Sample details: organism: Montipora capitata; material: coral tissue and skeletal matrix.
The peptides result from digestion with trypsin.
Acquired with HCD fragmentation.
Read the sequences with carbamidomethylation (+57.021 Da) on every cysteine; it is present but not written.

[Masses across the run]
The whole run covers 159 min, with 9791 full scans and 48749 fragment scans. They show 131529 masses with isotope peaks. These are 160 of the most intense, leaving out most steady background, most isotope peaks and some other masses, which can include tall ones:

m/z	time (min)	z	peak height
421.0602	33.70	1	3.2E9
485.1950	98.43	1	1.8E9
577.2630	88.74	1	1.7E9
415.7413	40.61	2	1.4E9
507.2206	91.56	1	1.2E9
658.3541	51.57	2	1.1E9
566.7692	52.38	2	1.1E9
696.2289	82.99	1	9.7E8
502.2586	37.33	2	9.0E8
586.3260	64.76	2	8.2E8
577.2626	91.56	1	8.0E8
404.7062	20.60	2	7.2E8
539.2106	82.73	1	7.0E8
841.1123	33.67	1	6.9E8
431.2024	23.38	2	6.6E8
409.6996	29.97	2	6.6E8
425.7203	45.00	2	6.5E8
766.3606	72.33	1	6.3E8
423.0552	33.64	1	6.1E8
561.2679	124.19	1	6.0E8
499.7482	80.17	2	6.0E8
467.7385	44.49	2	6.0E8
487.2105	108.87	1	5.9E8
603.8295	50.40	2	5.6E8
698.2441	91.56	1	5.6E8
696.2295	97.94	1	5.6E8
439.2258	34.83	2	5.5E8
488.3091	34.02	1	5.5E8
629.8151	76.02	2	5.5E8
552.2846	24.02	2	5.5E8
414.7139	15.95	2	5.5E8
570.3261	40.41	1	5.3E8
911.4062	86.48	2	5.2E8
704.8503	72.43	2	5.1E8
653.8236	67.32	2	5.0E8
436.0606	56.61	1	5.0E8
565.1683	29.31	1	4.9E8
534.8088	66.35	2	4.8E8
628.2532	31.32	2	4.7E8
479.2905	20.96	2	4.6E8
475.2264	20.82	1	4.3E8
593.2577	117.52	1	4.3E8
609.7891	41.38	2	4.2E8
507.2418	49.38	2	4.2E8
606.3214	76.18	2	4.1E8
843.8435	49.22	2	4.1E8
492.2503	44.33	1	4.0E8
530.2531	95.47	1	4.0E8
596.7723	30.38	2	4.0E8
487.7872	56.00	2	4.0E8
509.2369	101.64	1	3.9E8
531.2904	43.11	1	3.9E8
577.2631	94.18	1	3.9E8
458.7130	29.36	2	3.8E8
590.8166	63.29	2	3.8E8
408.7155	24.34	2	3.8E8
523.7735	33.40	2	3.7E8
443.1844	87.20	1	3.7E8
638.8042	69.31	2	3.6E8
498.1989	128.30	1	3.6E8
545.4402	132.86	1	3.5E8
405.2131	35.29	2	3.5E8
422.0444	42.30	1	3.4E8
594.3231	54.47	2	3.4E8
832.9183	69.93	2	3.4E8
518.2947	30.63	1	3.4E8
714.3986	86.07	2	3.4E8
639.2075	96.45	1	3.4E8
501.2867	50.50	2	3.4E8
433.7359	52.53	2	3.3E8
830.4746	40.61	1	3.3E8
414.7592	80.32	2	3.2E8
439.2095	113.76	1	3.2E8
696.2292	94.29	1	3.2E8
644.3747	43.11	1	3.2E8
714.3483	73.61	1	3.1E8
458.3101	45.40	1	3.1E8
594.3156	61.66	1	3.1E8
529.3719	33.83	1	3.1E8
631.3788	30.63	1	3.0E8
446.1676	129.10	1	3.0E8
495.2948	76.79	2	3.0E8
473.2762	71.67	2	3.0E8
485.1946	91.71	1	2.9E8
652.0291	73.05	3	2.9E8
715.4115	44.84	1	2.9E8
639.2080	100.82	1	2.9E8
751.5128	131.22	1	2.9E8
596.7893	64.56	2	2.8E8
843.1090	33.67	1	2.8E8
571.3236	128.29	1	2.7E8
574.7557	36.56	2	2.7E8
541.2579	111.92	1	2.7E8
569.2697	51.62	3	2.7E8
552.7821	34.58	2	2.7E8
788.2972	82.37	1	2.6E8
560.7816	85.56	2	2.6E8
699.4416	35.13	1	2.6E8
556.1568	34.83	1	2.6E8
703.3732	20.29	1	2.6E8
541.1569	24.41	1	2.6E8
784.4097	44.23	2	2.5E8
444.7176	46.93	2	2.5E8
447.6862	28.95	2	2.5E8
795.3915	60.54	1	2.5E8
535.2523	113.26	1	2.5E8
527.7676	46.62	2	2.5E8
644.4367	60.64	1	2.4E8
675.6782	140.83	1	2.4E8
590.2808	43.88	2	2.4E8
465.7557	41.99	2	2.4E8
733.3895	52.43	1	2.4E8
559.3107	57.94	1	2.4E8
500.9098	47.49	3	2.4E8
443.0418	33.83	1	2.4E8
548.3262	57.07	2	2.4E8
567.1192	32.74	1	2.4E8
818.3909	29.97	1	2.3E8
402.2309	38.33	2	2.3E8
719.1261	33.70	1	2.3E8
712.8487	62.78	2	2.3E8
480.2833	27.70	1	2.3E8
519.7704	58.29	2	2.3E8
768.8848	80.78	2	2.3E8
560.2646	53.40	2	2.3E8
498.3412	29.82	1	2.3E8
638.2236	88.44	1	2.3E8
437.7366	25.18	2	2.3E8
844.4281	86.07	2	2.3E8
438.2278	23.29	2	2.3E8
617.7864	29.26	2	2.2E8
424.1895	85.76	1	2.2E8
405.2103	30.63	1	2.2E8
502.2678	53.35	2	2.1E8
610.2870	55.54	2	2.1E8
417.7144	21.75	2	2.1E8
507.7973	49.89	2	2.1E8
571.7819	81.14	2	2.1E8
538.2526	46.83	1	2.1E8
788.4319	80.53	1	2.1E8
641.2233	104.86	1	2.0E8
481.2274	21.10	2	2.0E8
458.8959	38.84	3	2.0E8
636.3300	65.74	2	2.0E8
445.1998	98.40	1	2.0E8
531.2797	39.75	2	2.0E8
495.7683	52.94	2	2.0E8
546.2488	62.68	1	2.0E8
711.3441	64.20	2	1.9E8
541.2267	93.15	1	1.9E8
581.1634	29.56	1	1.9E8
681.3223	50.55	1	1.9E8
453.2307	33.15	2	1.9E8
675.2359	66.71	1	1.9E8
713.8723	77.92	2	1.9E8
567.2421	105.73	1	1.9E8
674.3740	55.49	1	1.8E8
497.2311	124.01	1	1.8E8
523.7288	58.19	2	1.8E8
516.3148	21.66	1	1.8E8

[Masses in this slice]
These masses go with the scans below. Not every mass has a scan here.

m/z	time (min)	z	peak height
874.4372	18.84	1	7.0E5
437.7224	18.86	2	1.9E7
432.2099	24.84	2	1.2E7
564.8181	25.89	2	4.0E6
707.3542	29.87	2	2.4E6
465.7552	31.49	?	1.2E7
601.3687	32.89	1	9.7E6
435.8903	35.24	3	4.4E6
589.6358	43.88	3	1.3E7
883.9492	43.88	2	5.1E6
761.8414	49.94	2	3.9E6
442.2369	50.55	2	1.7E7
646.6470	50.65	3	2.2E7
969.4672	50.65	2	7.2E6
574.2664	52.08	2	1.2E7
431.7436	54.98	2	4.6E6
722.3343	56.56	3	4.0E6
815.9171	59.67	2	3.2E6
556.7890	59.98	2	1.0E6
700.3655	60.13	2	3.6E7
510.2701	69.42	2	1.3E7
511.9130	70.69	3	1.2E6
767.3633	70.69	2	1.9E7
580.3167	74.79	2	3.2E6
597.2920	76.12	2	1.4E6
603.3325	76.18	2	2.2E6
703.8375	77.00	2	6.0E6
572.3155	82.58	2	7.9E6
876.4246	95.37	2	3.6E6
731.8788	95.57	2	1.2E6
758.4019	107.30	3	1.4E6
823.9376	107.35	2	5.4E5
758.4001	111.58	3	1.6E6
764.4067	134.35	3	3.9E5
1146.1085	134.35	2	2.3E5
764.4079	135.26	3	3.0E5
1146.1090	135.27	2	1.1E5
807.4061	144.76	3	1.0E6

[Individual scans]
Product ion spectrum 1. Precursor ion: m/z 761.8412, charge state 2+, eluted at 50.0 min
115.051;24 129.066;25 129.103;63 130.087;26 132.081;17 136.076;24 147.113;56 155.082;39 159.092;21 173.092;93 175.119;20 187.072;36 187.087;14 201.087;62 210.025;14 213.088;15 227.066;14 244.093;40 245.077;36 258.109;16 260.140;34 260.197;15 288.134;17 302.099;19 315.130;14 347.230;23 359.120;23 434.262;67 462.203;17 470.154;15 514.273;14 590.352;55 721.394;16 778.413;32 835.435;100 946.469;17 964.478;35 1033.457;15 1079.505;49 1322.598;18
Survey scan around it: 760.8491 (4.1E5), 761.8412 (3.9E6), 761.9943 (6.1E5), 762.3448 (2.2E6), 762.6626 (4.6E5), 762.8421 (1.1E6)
Annotation: 147.113 -> y1 | 260.197 -> y2 | 347.230 -> y3 | 434.262 -> y4 | 590.352 -> y6 | 721.394 -> y7 | 778.413 -> y8 | 835.435 -> y9 | 964.478 -> y10 | 1079.505 -> y11 | 1322.598 -> y14 | 201.087 -> b2 | 258.109 -> b3 | 315.130 -> b4 | 129.103 -> y1-H2O | 130.087 -> y1-NH3 | 946.469 -> y10-H2O | 173.092 -> a2 | 115.051 -> int. GG | 187.072 -> int. EG | 227.066 -> int. ED-H2O | 244.093 -> int. EGG | 245.077 -> int. ED | 302.099 -> int. GED | 359.120 -> int. GGED
Interpretation: AEGGEDEGGMGVSSIK
ID confidence: secure, 99%

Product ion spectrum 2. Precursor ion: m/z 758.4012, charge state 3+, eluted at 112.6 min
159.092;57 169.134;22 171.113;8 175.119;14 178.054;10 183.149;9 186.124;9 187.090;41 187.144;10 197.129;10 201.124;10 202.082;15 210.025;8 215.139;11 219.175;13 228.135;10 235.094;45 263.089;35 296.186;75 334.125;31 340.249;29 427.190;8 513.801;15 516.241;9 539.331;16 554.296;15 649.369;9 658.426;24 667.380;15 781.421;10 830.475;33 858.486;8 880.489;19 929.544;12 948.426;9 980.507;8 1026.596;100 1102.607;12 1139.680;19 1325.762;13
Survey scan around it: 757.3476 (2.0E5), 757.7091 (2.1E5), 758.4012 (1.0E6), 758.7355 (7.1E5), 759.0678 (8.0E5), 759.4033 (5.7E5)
Annotation: 658.426 -> y6 | 830.475 -> y8 | 929.544 -> y9 | 1026.596 -> y10 | 513.801 -> y10++ | 1139.680 -> y11 | 1325.762 -> y12 | 263.089 -> b2 | 334.125 -> b3 | 948.426 -> b9 | 235.094 -> a2 | 169.134 -> int. PV-CO | 171.113 -> int. AV | 197.129 -> int. PV | 202.082 -> int. NS | 228.135 -> int. NL | 159.092 -> imm(W)
Interpretation: MMAVNSSNLWLPVGDGK[Methyl]VNVK
ID confidence: outside chance, 30%

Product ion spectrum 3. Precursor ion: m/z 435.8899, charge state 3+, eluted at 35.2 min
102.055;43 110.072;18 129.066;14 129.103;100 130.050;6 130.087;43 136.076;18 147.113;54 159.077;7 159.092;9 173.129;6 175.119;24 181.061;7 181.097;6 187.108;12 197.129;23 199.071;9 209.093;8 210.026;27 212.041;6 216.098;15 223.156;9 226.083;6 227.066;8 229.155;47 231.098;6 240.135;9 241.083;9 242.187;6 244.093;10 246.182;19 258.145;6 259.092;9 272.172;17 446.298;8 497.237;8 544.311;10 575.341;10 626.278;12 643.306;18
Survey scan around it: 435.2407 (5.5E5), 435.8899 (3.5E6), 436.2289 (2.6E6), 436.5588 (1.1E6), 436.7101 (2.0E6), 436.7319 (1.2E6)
Annotation: 147.113 -> y1 | 246.182 -> y2 | 446.298 -> y4 | 575.341 -> y5 | 216.098 -> b2 | 129.103 -> y1-H2O | 130.087 -> y1-NH3 | 229.155 -> y2-NH3 | 199.071 -> b2-NH3 | 102.055 -> imm(E)
Interpretation: TNEEEKESIVK
ID confidence: secure, 99%

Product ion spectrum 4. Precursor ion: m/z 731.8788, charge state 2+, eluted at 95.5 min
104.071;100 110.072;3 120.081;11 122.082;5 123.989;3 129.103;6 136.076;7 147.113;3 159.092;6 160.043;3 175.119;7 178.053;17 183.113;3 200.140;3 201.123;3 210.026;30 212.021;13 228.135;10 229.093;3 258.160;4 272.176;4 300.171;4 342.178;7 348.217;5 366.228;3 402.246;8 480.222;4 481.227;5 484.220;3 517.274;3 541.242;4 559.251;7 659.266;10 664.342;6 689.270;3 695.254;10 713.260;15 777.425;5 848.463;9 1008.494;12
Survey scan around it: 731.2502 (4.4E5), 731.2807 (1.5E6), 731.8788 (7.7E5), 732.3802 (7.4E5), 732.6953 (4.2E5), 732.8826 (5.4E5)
Annotation: 175.119 -> y1 | 402.246 -> y3 | 517.274 -> y4 | 664.342 -> y5 | 777.425 -> y6 | 848.463 -> y7 | 1008.494 -> y8 | 228.135 -> b2 | 342.178 -> b3 | 200.140 -> a2 | 120.081 -> imm(F)
Interpretation: LNNLCAIFDINR
ID confidence: secure, 99%

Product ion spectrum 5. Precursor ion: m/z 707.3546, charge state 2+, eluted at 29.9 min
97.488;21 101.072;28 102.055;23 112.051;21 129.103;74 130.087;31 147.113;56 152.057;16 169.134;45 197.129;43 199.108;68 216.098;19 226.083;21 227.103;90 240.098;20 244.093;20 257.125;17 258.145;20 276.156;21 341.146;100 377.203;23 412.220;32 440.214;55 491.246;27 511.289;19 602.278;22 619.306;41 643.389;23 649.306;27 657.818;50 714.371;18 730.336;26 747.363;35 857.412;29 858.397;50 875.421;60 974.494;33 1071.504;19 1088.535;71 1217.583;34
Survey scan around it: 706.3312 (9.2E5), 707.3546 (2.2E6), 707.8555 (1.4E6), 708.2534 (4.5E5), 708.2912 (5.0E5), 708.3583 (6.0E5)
Annotation: 147.113 -> y1 | 276.156 -> y2 | 377.203 -> y3 | 491.246 -> y4 | 619.306 -> y5 | 747.363 -> y6 | 875.421 -> y7 | 974.494 -> y8 | 1088.535 -> y9 | 1217.583 -> y10 | 657.818 -> y11++ | 197.129 -> b2 | 440.214 -> b4 | 129.103 -> y1-H2O | 130.087 -> y1-NH3 | 258.145 -> y2-H2O | 602.278 -> y5-NH3 | 730.336 -> y6-NH3 | 857.412 -> y7-H2O | 858.397 -> y7-NH3 | 1071.504 -> y9-NH3 | 649.306 -> y11-NH3++ | 169.134 -> a2 | 412.220 -> a4 | 199.108 -> int. PE-CO | 216.098 -> int. NT | 226.083 -> int. EN-H2O | 227.103 -> int. PE | 244.093 -> int. EN | 257.125 -> int. QQ | 341.146 -> int. PEN | 101.072 -> imm(Q) | 102.055 -> imm(E)
Interpretation: VPENVQQQNTEK
ID confidence: secure, 99%

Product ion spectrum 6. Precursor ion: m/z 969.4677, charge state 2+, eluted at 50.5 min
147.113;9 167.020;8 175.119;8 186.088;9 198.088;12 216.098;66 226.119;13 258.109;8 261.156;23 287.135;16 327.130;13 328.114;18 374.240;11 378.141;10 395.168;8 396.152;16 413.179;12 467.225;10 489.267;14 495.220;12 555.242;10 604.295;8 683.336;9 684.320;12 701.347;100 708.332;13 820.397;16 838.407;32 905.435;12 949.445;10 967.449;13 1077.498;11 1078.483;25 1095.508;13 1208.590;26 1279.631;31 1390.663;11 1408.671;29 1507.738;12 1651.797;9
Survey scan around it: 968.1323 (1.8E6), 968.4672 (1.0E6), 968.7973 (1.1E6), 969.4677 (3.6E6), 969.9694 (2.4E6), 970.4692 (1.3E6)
Annotation: none made
Interpretation: no peptide assigned

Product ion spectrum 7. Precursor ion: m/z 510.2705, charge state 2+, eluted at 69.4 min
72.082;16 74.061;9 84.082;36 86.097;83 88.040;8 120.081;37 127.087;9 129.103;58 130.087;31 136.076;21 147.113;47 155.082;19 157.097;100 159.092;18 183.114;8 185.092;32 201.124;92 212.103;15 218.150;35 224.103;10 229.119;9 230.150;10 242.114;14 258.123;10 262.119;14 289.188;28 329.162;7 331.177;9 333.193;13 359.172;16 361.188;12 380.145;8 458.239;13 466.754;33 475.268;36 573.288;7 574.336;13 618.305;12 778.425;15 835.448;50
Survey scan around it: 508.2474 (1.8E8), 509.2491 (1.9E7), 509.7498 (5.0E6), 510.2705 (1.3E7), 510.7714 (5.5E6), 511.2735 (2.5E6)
Annotation: 147.113 -> y1 | 218.150 -> y2 | 289.188 -> y3 | 475.268 -> y4 | 574.336 -> y5 | 778.425 -> y7 | 835.448 -> y8 | 185.092 -> b2 | 242.114 -> b3 | 129.103 -> y1-H2O | 130.087 -> y1-NH3 | 201.124 -> y2-NH3 | 458.239 -> y4-NH3 | 224.103 -> b3-H2O | 157.097 -> a2 | 258.123 -> int. WA | 262.119 -> int. GGF | 329.162 -> int. WAA | 361.188 -> int. GGFV | 72.082 -> imm(V) | 84.082 -> imm(K-NH3) | 120.081 -> imm(F) | 159.092 -> imm(W)
Interpretation: AP[Oxidation]GGFVWAAK
ID confidence: uncertain, 55%

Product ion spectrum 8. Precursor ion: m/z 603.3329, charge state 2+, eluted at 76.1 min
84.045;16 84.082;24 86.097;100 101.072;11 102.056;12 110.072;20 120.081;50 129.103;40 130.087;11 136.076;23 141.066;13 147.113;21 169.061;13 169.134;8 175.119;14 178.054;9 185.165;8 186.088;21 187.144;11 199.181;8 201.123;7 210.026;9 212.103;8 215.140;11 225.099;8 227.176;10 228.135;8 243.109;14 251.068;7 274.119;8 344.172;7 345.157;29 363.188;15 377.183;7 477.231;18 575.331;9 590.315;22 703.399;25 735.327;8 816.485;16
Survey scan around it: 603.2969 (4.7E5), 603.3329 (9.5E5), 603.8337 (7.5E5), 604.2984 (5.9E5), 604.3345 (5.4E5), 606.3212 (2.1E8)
Annotation: 147.113 -> y1 | 363.188 -> y3 | 477.231 -> y4 | 590.315 -> y5 | 703.399 -> y6 | 816.485 -> y7 | 186.088 -> b2 | 243.109 -> b3 | 129.103 -> y1-H2O | 130.087 -> y1-NH3 | 169.061 -> b2-NH3 | 225.099 -> b3-H2O | 199.181 -> int. LL-CO | 227.176 -> int. LL | 228.135 -> int. LN | 84.045 -> imm(E-H2O) | 84.082 -> imm(K-NH3) | 86.097 -> imm(L/I) | 102.056 -> imm(E) | 120.081 -> imm(F)
Interpretation: ANGFLLLNSEK
ID confidence: secure, 99%

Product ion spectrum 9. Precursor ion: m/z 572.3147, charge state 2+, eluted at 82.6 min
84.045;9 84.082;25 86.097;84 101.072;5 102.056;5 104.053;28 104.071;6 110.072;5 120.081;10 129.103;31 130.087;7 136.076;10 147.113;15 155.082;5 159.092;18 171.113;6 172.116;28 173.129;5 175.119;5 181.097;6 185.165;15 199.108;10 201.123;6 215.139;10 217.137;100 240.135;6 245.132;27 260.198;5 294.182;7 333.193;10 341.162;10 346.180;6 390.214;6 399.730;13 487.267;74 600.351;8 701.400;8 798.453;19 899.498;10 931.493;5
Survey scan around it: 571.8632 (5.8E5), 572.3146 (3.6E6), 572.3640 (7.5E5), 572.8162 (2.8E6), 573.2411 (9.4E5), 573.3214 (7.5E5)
Annotation: 147.113 -> y1 | 333.193 -> y2 | 390.214 -> y3 | 487.267 -> y4 | 600.351 -> y5 | 701.400 -> y6 | 798.453 -> y7 | 399.730 -> y7++ | 899.498 -> y8 | 245.132 -> b2 | 346.180 -> b3 | 129.103 -> y1-H2O | 130.087 -> y1-NH3 | 217.137 -> a2 | 155.082 -> int. PG | 171.113 -> int. TP-CO | 181.097 -> int. TP-H2O | 199.108 -> int. TP | 215.139 -> int. IT | 341.162 -> int. PGW | 84.082 -> imm(K-NH3) | 86.097 -> imm(L/I) | 104.053 -> imm(M) | 159.092 -> imm(W)
Interpretation: MITPTLPGWK
ID confidence: secure, 99%

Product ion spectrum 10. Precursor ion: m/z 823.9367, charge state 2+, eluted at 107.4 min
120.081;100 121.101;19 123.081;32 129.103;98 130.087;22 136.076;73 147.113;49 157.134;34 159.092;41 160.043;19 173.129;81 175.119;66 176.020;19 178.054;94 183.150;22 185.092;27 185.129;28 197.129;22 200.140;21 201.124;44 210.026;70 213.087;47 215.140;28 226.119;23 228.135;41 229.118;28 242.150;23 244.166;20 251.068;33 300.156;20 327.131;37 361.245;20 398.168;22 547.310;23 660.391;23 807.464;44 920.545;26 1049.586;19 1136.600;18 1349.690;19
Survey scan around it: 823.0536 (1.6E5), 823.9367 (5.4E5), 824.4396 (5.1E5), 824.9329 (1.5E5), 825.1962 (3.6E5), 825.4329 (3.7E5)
Annotation: 147.113 -> y1 | 361.245 -> y3 | 547.310 -> y5 | 660.391 -> y6 | 807.464 -> y7 | 920.545 -> y8 | 1049.586 -> y9 | 1349.690 -> y12 | 201.124 -> b2 | 129.103 -> y1-H2O | 130.087 -> y1-NH3 | 173.129 -> a2 | 300.156 -> int. IAD | 327.131 -> int. PDN | 398.168 -> int. PDNA | 120.081 -> imm(F)
Interpretation: SIPDNAEIFIADTLK
ID confidence: secure, 99%

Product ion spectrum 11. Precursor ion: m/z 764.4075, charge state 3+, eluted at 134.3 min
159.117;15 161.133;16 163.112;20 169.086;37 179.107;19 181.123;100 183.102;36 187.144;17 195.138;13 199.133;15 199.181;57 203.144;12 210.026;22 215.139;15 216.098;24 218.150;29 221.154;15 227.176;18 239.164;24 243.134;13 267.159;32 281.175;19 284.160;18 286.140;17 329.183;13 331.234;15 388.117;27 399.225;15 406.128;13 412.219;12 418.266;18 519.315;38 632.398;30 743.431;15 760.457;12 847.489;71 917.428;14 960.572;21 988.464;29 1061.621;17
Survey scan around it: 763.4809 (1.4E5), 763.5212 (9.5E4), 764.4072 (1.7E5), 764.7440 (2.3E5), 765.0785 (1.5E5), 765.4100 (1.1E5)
Annotation: 218.150 -> y2 | 331.234 -> y3 | 418.266 -> y4 | 519.315 -> y5 | 632.398 -> y6 | 760.457 -> y7 | 847.489 -> y8 | 960.572 -> y9 | 1061.621 -> y10 | 227.176 -> b2 | 399.225 -> b4 | 917.428 -> b8 | 988.464 -> b9 | 743.431 -> y7-NH3 | 199.181 -> a2 | 187.144 -> int. TL-CO | 215.139 -> int. TL | 216.098 -> int. SQ | 243.134 -> int. LE | 286.140 -> int. LDG | 329.183 -> int. LSQ | 388.117 -> int. EEM[Oxidation]-H2O | 406.128 -> int. EEM[Oxidation]
Interpretation: LLDGLEEM[Oxidation]ALETLSQLTSIAK
ID confidence: secure, 99%

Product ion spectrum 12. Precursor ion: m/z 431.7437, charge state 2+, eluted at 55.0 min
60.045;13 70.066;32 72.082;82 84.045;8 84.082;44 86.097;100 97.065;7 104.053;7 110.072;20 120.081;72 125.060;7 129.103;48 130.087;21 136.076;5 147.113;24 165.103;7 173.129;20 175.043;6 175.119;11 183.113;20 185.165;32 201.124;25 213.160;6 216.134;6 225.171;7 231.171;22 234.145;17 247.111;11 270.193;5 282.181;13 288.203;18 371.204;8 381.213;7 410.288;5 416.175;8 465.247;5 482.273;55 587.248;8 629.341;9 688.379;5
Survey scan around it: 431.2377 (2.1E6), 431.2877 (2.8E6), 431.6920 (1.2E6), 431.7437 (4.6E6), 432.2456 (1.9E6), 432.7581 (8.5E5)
Annotation: 147.113 -> y1 | 234.145 -> y2 | 381.213 -> y3 | 270.193 -> b2 | 482.273 -> b4 | 629.341 -> b5 | 129.103 -> y1-H2O | 130.087 -> y1-NH3 | 216.134 -> y2-H2O | 465.247 -> b4-NH3 | 60.045 -> imm(S) | 70.066 -> imm(P) | 84.082 -> imm(K-NH3) | 86.097 -> imm(L/I) | 120.081 -> imm(F)
Interpretation: RLPDFSK
ID confidence: probable, 95%

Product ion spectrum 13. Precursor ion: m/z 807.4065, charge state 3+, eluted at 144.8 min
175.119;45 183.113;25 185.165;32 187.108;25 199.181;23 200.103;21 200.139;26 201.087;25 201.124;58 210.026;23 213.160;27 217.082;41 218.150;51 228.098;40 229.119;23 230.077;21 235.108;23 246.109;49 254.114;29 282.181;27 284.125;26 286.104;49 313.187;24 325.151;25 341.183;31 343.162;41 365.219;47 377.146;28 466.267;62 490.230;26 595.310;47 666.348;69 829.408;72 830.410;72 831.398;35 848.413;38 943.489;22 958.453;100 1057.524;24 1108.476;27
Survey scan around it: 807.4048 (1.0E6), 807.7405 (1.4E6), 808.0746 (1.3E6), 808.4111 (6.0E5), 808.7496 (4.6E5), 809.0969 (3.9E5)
Annotation: none made
Interpretation: none found

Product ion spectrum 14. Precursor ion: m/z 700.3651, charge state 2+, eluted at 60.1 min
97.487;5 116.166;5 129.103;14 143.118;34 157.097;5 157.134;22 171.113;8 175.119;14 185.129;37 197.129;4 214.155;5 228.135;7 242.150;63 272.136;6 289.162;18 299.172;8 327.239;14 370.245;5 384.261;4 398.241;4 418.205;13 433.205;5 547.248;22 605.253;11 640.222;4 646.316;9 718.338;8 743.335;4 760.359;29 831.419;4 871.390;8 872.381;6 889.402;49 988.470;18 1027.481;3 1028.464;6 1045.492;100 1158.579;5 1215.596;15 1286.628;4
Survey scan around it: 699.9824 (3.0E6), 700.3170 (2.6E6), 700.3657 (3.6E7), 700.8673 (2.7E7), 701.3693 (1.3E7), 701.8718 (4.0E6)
Annotation: 175.119 -> y1 | 289.162 -> y2 | 418.205 -> y3 | 547.248 -> y4 | 646.316 -> y5 | 760.359 -> y6 | 889.402 -> y7 | 988.470 -> y8 | 1045.492 -> y9 | 1158.579 -> y10 | 1215.596 -> y11 | 1286.628 -> y12 | 185.129 -> b2 | 242.150 -> b3 | 272.136 -> y2-NH3 | 743.335 -> y6-NH3 | 871.390 -> y7-H2O | 872.381 -> y7-NH3 | 1027.481 -> y9-H2O | 1028.464 -> y9-NH3 | 157.134 -> a2 | 214.155 -> a3 | 129.103 -> int. GV-CO | 143.118 -> int. GI-CO | 157.097 -> int. GV | 171.113 -> int. GI | 228.135 -> int. GIG | 299.172 -> int. AGIG
Interpretation: LAGIGVENVEENR
ID confidence: secure, 99%

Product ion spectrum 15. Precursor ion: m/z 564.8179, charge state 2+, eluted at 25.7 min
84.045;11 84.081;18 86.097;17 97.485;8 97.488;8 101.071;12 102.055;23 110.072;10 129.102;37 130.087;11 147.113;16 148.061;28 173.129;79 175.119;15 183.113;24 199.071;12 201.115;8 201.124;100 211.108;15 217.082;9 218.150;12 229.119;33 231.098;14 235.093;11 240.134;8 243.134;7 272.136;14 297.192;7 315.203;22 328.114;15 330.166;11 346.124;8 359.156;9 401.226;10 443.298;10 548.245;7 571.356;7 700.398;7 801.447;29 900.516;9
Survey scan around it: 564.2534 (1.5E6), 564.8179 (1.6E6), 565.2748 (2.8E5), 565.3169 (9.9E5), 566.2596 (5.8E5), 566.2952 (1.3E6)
Annotation: 147.113 -> y1 | 218.150 -> y2 | 315.203 -> y3 | 443.298 -> y4 | 571.356 -> y5 | 700.398 -> y6 | 801.447 -> y7 | 401.226 -> y7++ | 900.516 -> y8 | 229.119 -> b2 | 129.102 -> y1-H2O | 130.087 -> y1-NH3 | 297.192 -> y3-H2O | 211.108 -> b2-H2O | 102.055 -> a1 | 201.124 -> a2 | 231.098 -> int. TE | 330.166 -> int. VTE | 359.156 -> int. TEQ | 84.045 -> imm(E-H2O) | 84.081 -> imm(K-NH3) | 101.071 -> imm(Q)
Interpretation: EVVTEQKPAK
ID confidence: secure, 99%

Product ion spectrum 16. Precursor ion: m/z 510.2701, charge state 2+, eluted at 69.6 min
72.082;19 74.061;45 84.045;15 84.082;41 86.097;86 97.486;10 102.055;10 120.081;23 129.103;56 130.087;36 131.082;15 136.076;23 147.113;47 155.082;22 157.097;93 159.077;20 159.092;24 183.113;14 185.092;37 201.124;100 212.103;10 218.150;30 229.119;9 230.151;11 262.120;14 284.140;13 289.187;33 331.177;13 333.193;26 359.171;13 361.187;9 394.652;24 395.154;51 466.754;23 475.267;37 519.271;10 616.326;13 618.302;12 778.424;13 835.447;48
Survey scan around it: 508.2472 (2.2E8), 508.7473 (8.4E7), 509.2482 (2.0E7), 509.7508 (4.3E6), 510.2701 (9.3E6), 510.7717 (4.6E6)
Annotation: 147.113 -> y1 | 218.150 -> y2 | 289.187 -> y3 | 475.267 -> y4 | 778.424 -> y7 | 835.447 -> y8 | 185.092 -> b2 | 129.103 -> y1-H2O | 130.087 -> y1-NH3 | 201.124 -> y2-NH3 | 157.097 -> a2 | 262.120 -> int. GGF | 361.187 -> int. GGFV | 72.082 -> imm(V) | 84.082 -> imm(K-NH3) | 120.081 -> imm(F) | 159.092 -> imm(W)
Interpretation: AP[Oxidation]GGFVWAAK
ID confidence: uncertain, 55%

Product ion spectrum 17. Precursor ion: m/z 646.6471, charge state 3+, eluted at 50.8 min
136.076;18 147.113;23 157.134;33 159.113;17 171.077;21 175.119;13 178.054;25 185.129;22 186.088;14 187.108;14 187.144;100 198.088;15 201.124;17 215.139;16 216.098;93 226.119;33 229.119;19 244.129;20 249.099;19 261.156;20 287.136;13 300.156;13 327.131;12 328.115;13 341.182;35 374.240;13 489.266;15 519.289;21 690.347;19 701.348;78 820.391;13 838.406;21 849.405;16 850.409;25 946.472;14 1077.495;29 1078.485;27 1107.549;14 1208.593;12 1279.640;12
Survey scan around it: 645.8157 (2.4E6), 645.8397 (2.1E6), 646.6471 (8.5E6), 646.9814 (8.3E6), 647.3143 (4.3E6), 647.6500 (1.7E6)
Annotation: none made
Interpretation: unassigned

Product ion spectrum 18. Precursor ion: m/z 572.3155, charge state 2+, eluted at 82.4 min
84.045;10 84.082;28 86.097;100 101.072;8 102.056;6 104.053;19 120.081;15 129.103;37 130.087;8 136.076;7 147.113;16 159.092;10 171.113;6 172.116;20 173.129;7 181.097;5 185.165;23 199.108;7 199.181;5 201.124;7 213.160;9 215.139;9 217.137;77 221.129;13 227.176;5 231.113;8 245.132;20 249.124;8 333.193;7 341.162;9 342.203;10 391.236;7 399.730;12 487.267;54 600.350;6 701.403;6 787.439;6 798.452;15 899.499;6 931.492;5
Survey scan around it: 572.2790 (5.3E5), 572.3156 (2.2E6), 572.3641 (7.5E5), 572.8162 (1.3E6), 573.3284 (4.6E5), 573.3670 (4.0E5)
Same precursor as scan 9 and at about the same time. The peaks in common include that scan's y1, y2, y4, y5, y6, y7, y7++ and y8.
Annotation: 147.113 -> y1 | 333.193 -> y2 | 487.267 -> y4 | 600.350 -> y5 | 701.403 -> y6 | 798.452 -> y7 | 399.730 -> y7++ | 899.499 -> y8 | 245.132 -> b2 | 129.103 -> y1-H2O | 130.087 -> y1-NH3 | 217.137 -> a2 | 171.113 -> int. TP-CO | 181.097 -> int. TP-H2O | 199.108 -> int. TP | 215.139 -> int. IT | 341.162 -> int. PGW | 84.082 -> imm(K-NH3) | 86.097 -> imm(L/I) | 104.053 -> imm(M) | 159.092 -> imm(W)
Interpretation: MITPTLPGWK
ID confidence: secure, 99%

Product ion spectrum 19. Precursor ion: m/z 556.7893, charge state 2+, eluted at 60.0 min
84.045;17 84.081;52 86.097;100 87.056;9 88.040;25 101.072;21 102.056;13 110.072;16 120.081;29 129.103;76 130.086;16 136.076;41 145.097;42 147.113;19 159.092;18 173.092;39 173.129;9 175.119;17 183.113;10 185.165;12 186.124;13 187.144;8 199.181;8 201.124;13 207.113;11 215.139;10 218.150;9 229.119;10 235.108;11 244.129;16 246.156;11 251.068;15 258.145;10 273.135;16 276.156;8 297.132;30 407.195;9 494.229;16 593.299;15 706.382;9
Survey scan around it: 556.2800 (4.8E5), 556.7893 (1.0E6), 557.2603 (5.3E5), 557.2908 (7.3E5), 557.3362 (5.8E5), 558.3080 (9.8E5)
Annotation: 147.113 -> y1 | 276.156 -> y2 | 494.229 -> y4 | 593.299 -> y5 | 173.092 -> b2 | 244.129 -> b3 | 407.195 -> b4 | 706.382 -> b7 | 129.103 -> y1-H2O | 130.086 -> y1-NH3 | 258.145 -> y2-H2O | 145.097 -> a2 | 207.113 -> int. AY-CO | 235.108 -> int. AY | 84.045 -> imm(E-H2O) | 84.081 -> imm(K-NH3) | 86.097 -> imm(L/I) | 102.056 -> imm(E) | 136.076 -> imm(Y)
Interpretation: TAAYIVSMEK
ID confidence: secure, 99%

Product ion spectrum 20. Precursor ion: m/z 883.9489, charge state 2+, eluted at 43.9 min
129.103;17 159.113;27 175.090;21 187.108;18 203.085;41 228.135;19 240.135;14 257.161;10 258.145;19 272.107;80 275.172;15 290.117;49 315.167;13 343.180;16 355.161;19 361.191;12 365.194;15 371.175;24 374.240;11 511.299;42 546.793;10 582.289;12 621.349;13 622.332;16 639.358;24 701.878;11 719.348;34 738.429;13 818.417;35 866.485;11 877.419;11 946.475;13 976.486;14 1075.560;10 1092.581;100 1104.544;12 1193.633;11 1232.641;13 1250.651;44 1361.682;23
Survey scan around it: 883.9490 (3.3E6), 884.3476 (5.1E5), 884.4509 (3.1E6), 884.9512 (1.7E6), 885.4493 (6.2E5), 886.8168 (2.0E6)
Annotation: 275.172 -> y2 | 374.240 -> y3 | 511.299 -> y4 | 639.358 -> y5 | 738.429 -> y6 | 866.485 -> y7 | 1092.581 -> y9 | 546.793 -> y9++ | 1193.633 -> y10 | 1250.651 -> y11 | 203.085 -> b2 | 290.117 -> b3 | 129.103 -> y1-H2O | 257.161 -> y2-H2O | 258.145 -> y2-NH3 | 622.332 -> y5-NH3 | 1075.560 -> y9-NH3 | 1232.641 -> y11-H2O | 1361.682 -> y12-NH3 | 272.107 -> b3-H2O | 371.175 -> b4-H2O | 175.090 -> a2 | 159.113 -> int. SV-CO | 187.108 -> int. SV | 228.135 -> int. VQ | 315.167 -> int. SVQ | 355.161 -> int. PEQ | 365.194 -> int. VQH | 582.289 -> int. PEQVQ | 719.348 -> int. PEQVQH
Interpretation: MASVQGTPEQVQHVQK
ID confidence: secure, 99%

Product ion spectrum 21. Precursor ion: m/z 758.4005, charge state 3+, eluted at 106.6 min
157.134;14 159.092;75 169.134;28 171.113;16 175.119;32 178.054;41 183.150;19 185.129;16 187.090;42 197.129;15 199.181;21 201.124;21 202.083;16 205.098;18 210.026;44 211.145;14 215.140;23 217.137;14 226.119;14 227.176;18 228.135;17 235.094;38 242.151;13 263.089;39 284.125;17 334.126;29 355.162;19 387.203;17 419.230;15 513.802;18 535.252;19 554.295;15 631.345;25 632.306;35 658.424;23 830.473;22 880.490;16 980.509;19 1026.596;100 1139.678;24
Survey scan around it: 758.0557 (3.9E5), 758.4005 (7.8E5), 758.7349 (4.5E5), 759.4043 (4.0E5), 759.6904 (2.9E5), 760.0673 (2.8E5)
Annotation: 658.424 -> y6 | 830.473 -> y8 | 1026.596 -> y10 | 513.802 -> y10++ | 1139.678 -> y11 | 263.089 -> b2 | 334.126 -> b3 | 235.094 -> a2 | 159.092 -> imm(W)
Interpretation: MMAVNSSNLWLPVGDGK[Methyl]VNVK
ID confidence: outside chance, 30%

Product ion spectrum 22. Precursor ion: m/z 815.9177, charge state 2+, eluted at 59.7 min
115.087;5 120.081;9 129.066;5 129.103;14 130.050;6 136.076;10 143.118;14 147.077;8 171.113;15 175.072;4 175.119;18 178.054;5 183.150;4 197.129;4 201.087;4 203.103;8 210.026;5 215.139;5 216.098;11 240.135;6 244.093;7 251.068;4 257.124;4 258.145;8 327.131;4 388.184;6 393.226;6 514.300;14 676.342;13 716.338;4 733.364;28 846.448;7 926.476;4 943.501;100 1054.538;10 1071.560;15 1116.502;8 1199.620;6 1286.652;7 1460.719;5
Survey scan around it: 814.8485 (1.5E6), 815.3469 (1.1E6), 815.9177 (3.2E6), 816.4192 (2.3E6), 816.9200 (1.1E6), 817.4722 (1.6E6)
Annotation: 175.119 -> y1 | 393.226 -> y3 | 676.342 -> y6 | 733.364 -> y7 | 846.448 -> y8 | 943.501 -> y9 | 1071.560 -> y10 | 1199.620 -> y11 | 1286.652 -> y12 | 1460.719 -> y14 | 171.113 -> b2 | 258.145 -> b3 | 716.338 -> y7-NH3 | 926.476 -> y9-NH3 | 1054.538 -> y10-NH3 | 240.135 -> b3-H2O | 143.118 -> a2 | 147.077 -> int. SS-CO | 175.072 -> int. SS | 201.087 -> int. EA | 216.098 -> int. SQ | 257.124 -> int. QQ | 120.081 -> imm(F)
Interpretation: AVSSSQQPLGPGEAFR
ID confidence: secure, 99%

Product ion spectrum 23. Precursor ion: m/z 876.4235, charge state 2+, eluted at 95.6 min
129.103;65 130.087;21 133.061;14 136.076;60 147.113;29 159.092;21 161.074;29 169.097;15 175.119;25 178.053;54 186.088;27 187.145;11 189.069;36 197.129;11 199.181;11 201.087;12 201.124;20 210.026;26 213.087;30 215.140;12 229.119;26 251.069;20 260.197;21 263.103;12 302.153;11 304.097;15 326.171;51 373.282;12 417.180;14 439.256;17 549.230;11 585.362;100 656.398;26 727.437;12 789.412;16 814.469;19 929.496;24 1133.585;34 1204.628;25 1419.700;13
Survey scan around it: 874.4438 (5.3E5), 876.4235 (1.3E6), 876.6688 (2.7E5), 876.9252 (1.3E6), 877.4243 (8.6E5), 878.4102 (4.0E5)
Annotation: 175.119 -> y1 | 789.412 -> y6 | 1419.700 -> y12 | 186.088 -> b2
Interpretation: GQFSTDDLVEEVEKR
ID confidence: probable, 90%

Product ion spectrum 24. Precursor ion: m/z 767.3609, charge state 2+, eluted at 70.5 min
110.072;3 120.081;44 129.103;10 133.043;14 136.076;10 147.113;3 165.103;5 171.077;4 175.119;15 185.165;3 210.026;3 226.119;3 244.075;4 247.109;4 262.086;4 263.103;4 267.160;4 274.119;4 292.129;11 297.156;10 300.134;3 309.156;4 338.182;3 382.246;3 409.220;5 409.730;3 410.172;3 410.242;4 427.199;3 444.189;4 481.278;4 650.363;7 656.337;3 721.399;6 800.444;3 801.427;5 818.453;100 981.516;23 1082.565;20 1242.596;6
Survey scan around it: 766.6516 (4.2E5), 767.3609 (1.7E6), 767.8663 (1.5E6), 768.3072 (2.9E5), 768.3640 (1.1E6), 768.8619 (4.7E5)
Annotation: 175.119 -> y1 | 338.182 -> y2 | 409.220 -> y3 | 650.363 -> y6 | 721.399 -> y7 | 818.453 -> y8 | 409.730 -> y8++ | 981.516 -> y9 | 1082.565 -> y10 | 1242.596 -> y11 | 292.129 -> b3 | 801.427 -> y8-NH3 | 274.119 -> b3-H2O | 226.119 -> int. PAG | 244.075 -> int. CT-H2O | 262.086 -> int. CT | 297.156 -> int. PAGA | 410.242 -> int. PAGAI | 481.278 -> int. PAGAIA | 120.081 -> imm(F) | 133.043 -> imm(C(cam)) | 136.076 -> imm(Y)
Interpretation: SGFCTYPAGAIAYR
ID confidence: secure, 99%

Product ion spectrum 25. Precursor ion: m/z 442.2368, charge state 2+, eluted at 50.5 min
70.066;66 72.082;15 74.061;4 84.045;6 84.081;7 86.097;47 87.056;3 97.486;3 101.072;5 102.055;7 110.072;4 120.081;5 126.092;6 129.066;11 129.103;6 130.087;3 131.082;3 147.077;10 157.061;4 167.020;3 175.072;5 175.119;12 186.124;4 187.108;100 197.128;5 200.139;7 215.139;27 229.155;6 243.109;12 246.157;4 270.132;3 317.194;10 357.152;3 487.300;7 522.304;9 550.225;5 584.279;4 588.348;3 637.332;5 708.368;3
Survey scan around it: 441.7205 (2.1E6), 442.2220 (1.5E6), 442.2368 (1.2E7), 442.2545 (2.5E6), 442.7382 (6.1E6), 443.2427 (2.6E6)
Annotation: 187.108 -> y2 | 129.066 -> b2 | 243.109 -> b3 | 584.279 -> b6 | 101.072 -> a2 | 357.152 -> int. NQN | 70.066 -> imm(P) | 72.082 -> imm(V) | 84.045 -> imm(Q-NH3) | 86.097 -> imm(L/I) | 87.056 -> imm(N)
Interpretation: GANQNVIPA
ID confidence: probable, 90%

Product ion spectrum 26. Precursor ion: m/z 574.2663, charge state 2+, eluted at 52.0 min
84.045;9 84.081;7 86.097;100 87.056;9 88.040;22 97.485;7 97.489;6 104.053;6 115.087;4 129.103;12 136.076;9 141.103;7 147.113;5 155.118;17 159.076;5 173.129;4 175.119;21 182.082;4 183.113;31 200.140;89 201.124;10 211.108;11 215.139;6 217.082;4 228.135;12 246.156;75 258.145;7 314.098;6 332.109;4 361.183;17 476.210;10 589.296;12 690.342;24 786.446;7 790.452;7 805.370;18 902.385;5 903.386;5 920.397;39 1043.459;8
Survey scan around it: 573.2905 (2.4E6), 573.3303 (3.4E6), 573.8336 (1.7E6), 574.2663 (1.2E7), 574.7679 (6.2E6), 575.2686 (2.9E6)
Annotation: 175.119 -> y1 | 361.183 -> y3 | 476.210 -> y4 | 589.296 -> y5 | 690.342 -> y6 | 805.370 -> y7 | 920.397 -> y8 | 228.135 -> b2 | 902.385 -> y8-H2O | 211.108 -> b2-NH3 | 87.056 -> a1 | 200.140 -> a2 | 215.139 -> int. TI | 217.082 -> int. DT | 314.098 -> int. DDT-H2O | 332.109 -> int. DDT | 86.097 -> imm(L/I) | 88.040 -> imm(D) | 903.386 -> y8-H2O M+1
Interpretation: NLDDTIDD[Methyl]GR
ID confidence: probable, 85%

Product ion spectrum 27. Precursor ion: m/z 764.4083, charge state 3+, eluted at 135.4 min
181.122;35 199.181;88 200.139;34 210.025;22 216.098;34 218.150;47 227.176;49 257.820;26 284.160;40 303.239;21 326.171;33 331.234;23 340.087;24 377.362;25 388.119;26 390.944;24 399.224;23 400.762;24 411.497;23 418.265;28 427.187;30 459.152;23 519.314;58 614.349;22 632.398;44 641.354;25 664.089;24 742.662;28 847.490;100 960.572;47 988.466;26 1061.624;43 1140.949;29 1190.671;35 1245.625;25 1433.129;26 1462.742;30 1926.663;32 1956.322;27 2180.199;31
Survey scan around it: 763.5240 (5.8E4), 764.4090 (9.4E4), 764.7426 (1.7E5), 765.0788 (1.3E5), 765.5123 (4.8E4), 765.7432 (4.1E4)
Same precursor as scan 11. Recurring here: that scan's y2, y3, y4, y5, y6, y8, y9 and y10.
Annotation: 218.150 -> y2 | 331.234 -> y3 | 418.265 -> y4 | 519.314 -> y5 | 632.398 -> y6 | 847.490 -> y8 | 960.572 -> y9 | 1061.624 -> y10 | 1190.671 -> y11 | 227.176 -> b2 | 399.224 -> b4 | 641.354 -> b6 | 988.466 -> b9 | 200.139 -> y2-H2O | 199.181 -> a2 | 216.098 -> int. SQ
Interpretation: LLDGLEEM[Oxidation]ALETLSQLTSIAK
ID confidence: secure, 99%

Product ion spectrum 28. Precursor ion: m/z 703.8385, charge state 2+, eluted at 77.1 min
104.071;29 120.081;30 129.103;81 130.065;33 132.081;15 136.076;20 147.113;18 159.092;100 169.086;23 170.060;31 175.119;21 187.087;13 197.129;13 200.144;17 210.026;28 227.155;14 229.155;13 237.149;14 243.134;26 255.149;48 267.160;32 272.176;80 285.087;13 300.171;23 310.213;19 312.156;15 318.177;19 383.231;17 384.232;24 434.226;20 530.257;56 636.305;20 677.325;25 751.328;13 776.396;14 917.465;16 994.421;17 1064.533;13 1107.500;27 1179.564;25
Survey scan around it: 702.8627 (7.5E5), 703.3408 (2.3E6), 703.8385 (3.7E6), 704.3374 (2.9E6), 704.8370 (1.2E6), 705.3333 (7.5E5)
Annotation: 147.113 -> y1 | 434.226 -> y4 | 636.305 -> y6 | 751.328 -> y7 | 994.421 -> y9 | 1107.500 -> y10 | 300.171 -> b2 | 129.103 -> y1-H2O | 272.176 -> a2 | 159.092 -> imm(W)
Interpretation: WLLNEDAMATDK
ID confidence: secure, 99%

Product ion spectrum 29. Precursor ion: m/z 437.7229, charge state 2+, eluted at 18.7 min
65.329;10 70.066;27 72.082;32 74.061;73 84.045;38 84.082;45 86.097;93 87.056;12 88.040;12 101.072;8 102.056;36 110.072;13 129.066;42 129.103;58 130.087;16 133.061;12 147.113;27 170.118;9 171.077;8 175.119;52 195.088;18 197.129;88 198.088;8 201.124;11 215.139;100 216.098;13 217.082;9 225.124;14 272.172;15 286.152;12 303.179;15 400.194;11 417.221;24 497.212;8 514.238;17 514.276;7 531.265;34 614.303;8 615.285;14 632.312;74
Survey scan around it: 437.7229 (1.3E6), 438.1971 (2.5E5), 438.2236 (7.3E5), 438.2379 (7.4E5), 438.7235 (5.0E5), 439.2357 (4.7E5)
Annotation: 175.119 -> y1 | 303.179 -> y2 | 417.221 -> y3 | 531.265 -> y4 | 632.312 -> y5 | 286.152 -> y2-NH3 | 400.194 -> y3-NH3 | 514.238 -> y4-NH3 | 614.303 -> y5-H2O | 615.285 -> y5-NH3 | 225.124 -> b2-H2O | 102.056 -> a1 | 215.139 -> a2 | 198.088 -> int. TN-H2O | 216.098 -> int. TN | 74.061 -> imm(T) | 84.045 -> imm(E-H2O) | 86.097 -> imm(L/I) | 87.056 -> imm(N) | 101.072 -> imm(Q)
Interpretation: EITNNQR
ID confidence: secure, 98%

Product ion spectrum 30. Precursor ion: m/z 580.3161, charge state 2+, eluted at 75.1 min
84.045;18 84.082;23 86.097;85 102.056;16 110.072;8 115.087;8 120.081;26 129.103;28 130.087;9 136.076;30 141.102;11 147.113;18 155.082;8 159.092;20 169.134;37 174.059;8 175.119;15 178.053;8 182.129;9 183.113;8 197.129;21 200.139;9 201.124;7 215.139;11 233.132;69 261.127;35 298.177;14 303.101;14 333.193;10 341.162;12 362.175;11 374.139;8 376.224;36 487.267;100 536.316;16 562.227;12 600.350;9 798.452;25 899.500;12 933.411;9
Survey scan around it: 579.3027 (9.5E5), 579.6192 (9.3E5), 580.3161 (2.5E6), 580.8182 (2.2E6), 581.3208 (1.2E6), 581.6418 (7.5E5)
Relative to scan 18, the neutral mass is about 16.00 Da heavier. Shared peaks include that scan's y1, y2, y4, y5, y7 and y8. Shifted by that mass: that scan's b2 to 261.127.
Annotation: 147.113 -> y1 | 333.193 -> y2 | 487.267 -> y4 | 600.350 -> y5 | 798.452 -> y7 | 899.500 -> y8 | 261.127 -> b2 | 362.175 -> b3 | 129.103 -> y1-H2O | 130.087 -> y1-NH3 | 197.129 -> b2-CH4SO | 298.177 -> b3-CH4SO | 233.132 -> a2 | 155.082 -> int. PG | 215.139 -> int. IT | 341.162 -> int. PGW | 84.082 -> imm(K-NH3) | 86.097 -> imm(L/I) | 159.092 -> imm(W)
Interpretation: M[Oxidation]ITPTLPGWK
ID confidence: secure, 99%

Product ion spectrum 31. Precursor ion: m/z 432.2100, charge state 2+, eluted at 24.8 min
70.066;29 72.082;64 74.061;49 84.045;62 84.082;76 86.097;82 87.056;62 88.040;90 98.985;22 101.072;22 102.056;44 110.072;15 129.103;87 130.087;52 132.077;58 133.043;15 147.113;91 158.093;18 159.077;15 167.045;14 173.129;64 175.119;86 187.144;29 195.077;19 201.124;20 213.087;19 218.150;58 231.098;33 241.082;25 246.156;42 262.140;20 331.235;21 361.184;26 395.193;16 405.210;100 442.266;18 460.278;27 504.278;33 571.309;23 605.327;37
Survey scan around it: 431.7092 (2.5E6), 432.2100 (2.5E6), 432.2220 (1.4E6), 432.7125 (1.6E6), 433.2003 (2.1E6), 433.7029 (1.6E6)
Annotation: 147.113 -> y1 | 218.150 -> y2 | 331.235 -> y3 | 460.278 -> y4 | 129.103 -> y1-H2O | 130.087 -> y1-NH3 | 201.124 -> y2-NH3 | 442.266 -> y4-H2O | 571.309 -> y5-NH3 | 87.056 -> a1 | 84.045 -> imm(E-H2O) | 84.082 -> imm(K-NH3) | 86.097 -> imm(L/I) | 101.072 -> imm(Q) | 102.056 -> imm(E) | 133.043 -> imm(C(cam))
Interpretation: NCQELAK with an M+1 precursor
ID confidence: probable, 95%

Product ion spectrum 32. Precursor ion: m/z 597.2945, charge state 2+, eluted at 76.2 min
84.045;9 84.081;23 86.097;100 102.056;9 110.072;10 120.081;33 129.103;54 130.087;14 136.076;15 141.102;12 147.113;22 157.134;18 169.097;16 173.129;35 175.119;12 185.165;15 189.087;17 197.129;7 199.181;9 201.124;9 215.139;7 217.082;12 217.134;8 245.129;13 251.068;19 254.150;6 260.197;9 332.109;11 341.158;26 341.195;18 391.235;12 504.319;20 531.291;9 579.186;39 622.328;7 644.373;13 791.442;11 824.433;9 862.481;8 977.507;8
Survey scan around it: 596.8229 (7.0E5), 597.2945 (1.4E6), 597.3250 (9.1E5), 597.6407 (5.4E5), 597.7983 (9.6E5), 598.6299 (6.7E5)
Annotation: 175.119 -> y1 | 531.291 -> y4 | 644.373 -> y5 | 791.442 -> y6 | 862.481 -> y7 | 977.507 -> y8 | 217.082 -> b2 | 332.109 -> b3 | 189.087 -> a2 | 84.045 -> imm(E-H2O) | 86.097 -> imm(L/I) | 102.056 -> imm(E) | 120.081 -> imm(F)
Interpretation: SEDAFLENLR
ID confidence: secure, 99%

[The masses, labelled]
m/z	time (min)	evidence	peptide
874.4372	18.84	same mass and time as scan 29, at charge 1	EITNNQR
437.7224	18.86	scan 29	EITNNQR
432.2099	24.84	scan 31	NCQELAK with an M+1 precursor
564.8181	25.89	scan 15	EVVTEQKPAK
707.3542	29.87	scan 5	VPENVQQQNTEK
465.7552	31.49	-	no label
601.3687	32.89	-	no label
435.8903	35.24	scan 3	TNEEEKESIVK
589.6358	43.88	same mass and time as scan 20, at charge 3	MASVQGTPEQVQHVQK
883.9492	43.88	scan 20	MASVQGTPEQVQHVQK
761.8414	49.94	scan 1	AEGGEDEGGMGVSSIK
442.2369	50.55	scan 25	GANQNVIPA
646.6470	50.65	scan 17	no label
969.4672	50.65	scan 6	no label
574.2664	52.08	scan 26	NLDDTIDD[Methyl]GR
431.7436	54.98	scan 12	RLPDFSK
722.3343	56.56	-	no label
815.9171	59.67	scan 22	AVSSSQQPLGPGEAFR
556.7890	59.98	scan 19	TAAYIVSMEK
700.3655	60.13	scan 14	LAGIGVENVEENR
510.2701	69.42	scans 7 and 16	AP[Oxidation]GGFVWAAK (uncertain)
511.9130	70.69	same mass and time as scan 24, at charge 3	SGFCTYPAGAIAYR
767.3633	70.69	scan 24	SGFCTYPAGAIAYR
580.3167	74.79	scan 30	M[Oxidation]ITPTLPGWK
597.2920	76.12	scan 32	SEDAFLENLR
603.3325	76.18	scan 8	ANGFLLLNSEK
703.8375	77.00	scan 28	WLLNEDAMATDK
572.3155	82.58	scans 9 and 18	MITPTLPGWK
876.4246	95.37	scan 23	GQFSTDDLVEEVEKR
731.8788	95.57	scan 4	LNNLCAIFDINR
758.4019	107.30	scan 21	MMAVNSSNLWLPVGDGK[Methyl]VNVK (only a guess)
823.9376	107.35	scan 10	SIPDNAEIFIADTLK
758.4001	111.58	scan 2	MMAVNSSNLWLPVGDGK[Methyl]VNVK (only a guess)
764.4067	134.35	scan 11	LLDGLEEM[Oxidation]ALETLSQLTSIAK
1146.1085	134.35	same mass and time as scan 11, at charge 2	LLDGLEEM[Oxidation]ALETLSQLTSIAK
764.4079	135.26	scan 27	LLDGLEEM[Oxidation]ALETLSQLTSIAK
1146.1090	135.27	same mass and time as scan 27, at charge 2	LLDGLEEM[Oxidation]ALETLSQLTSIAK
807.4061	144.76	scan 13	no label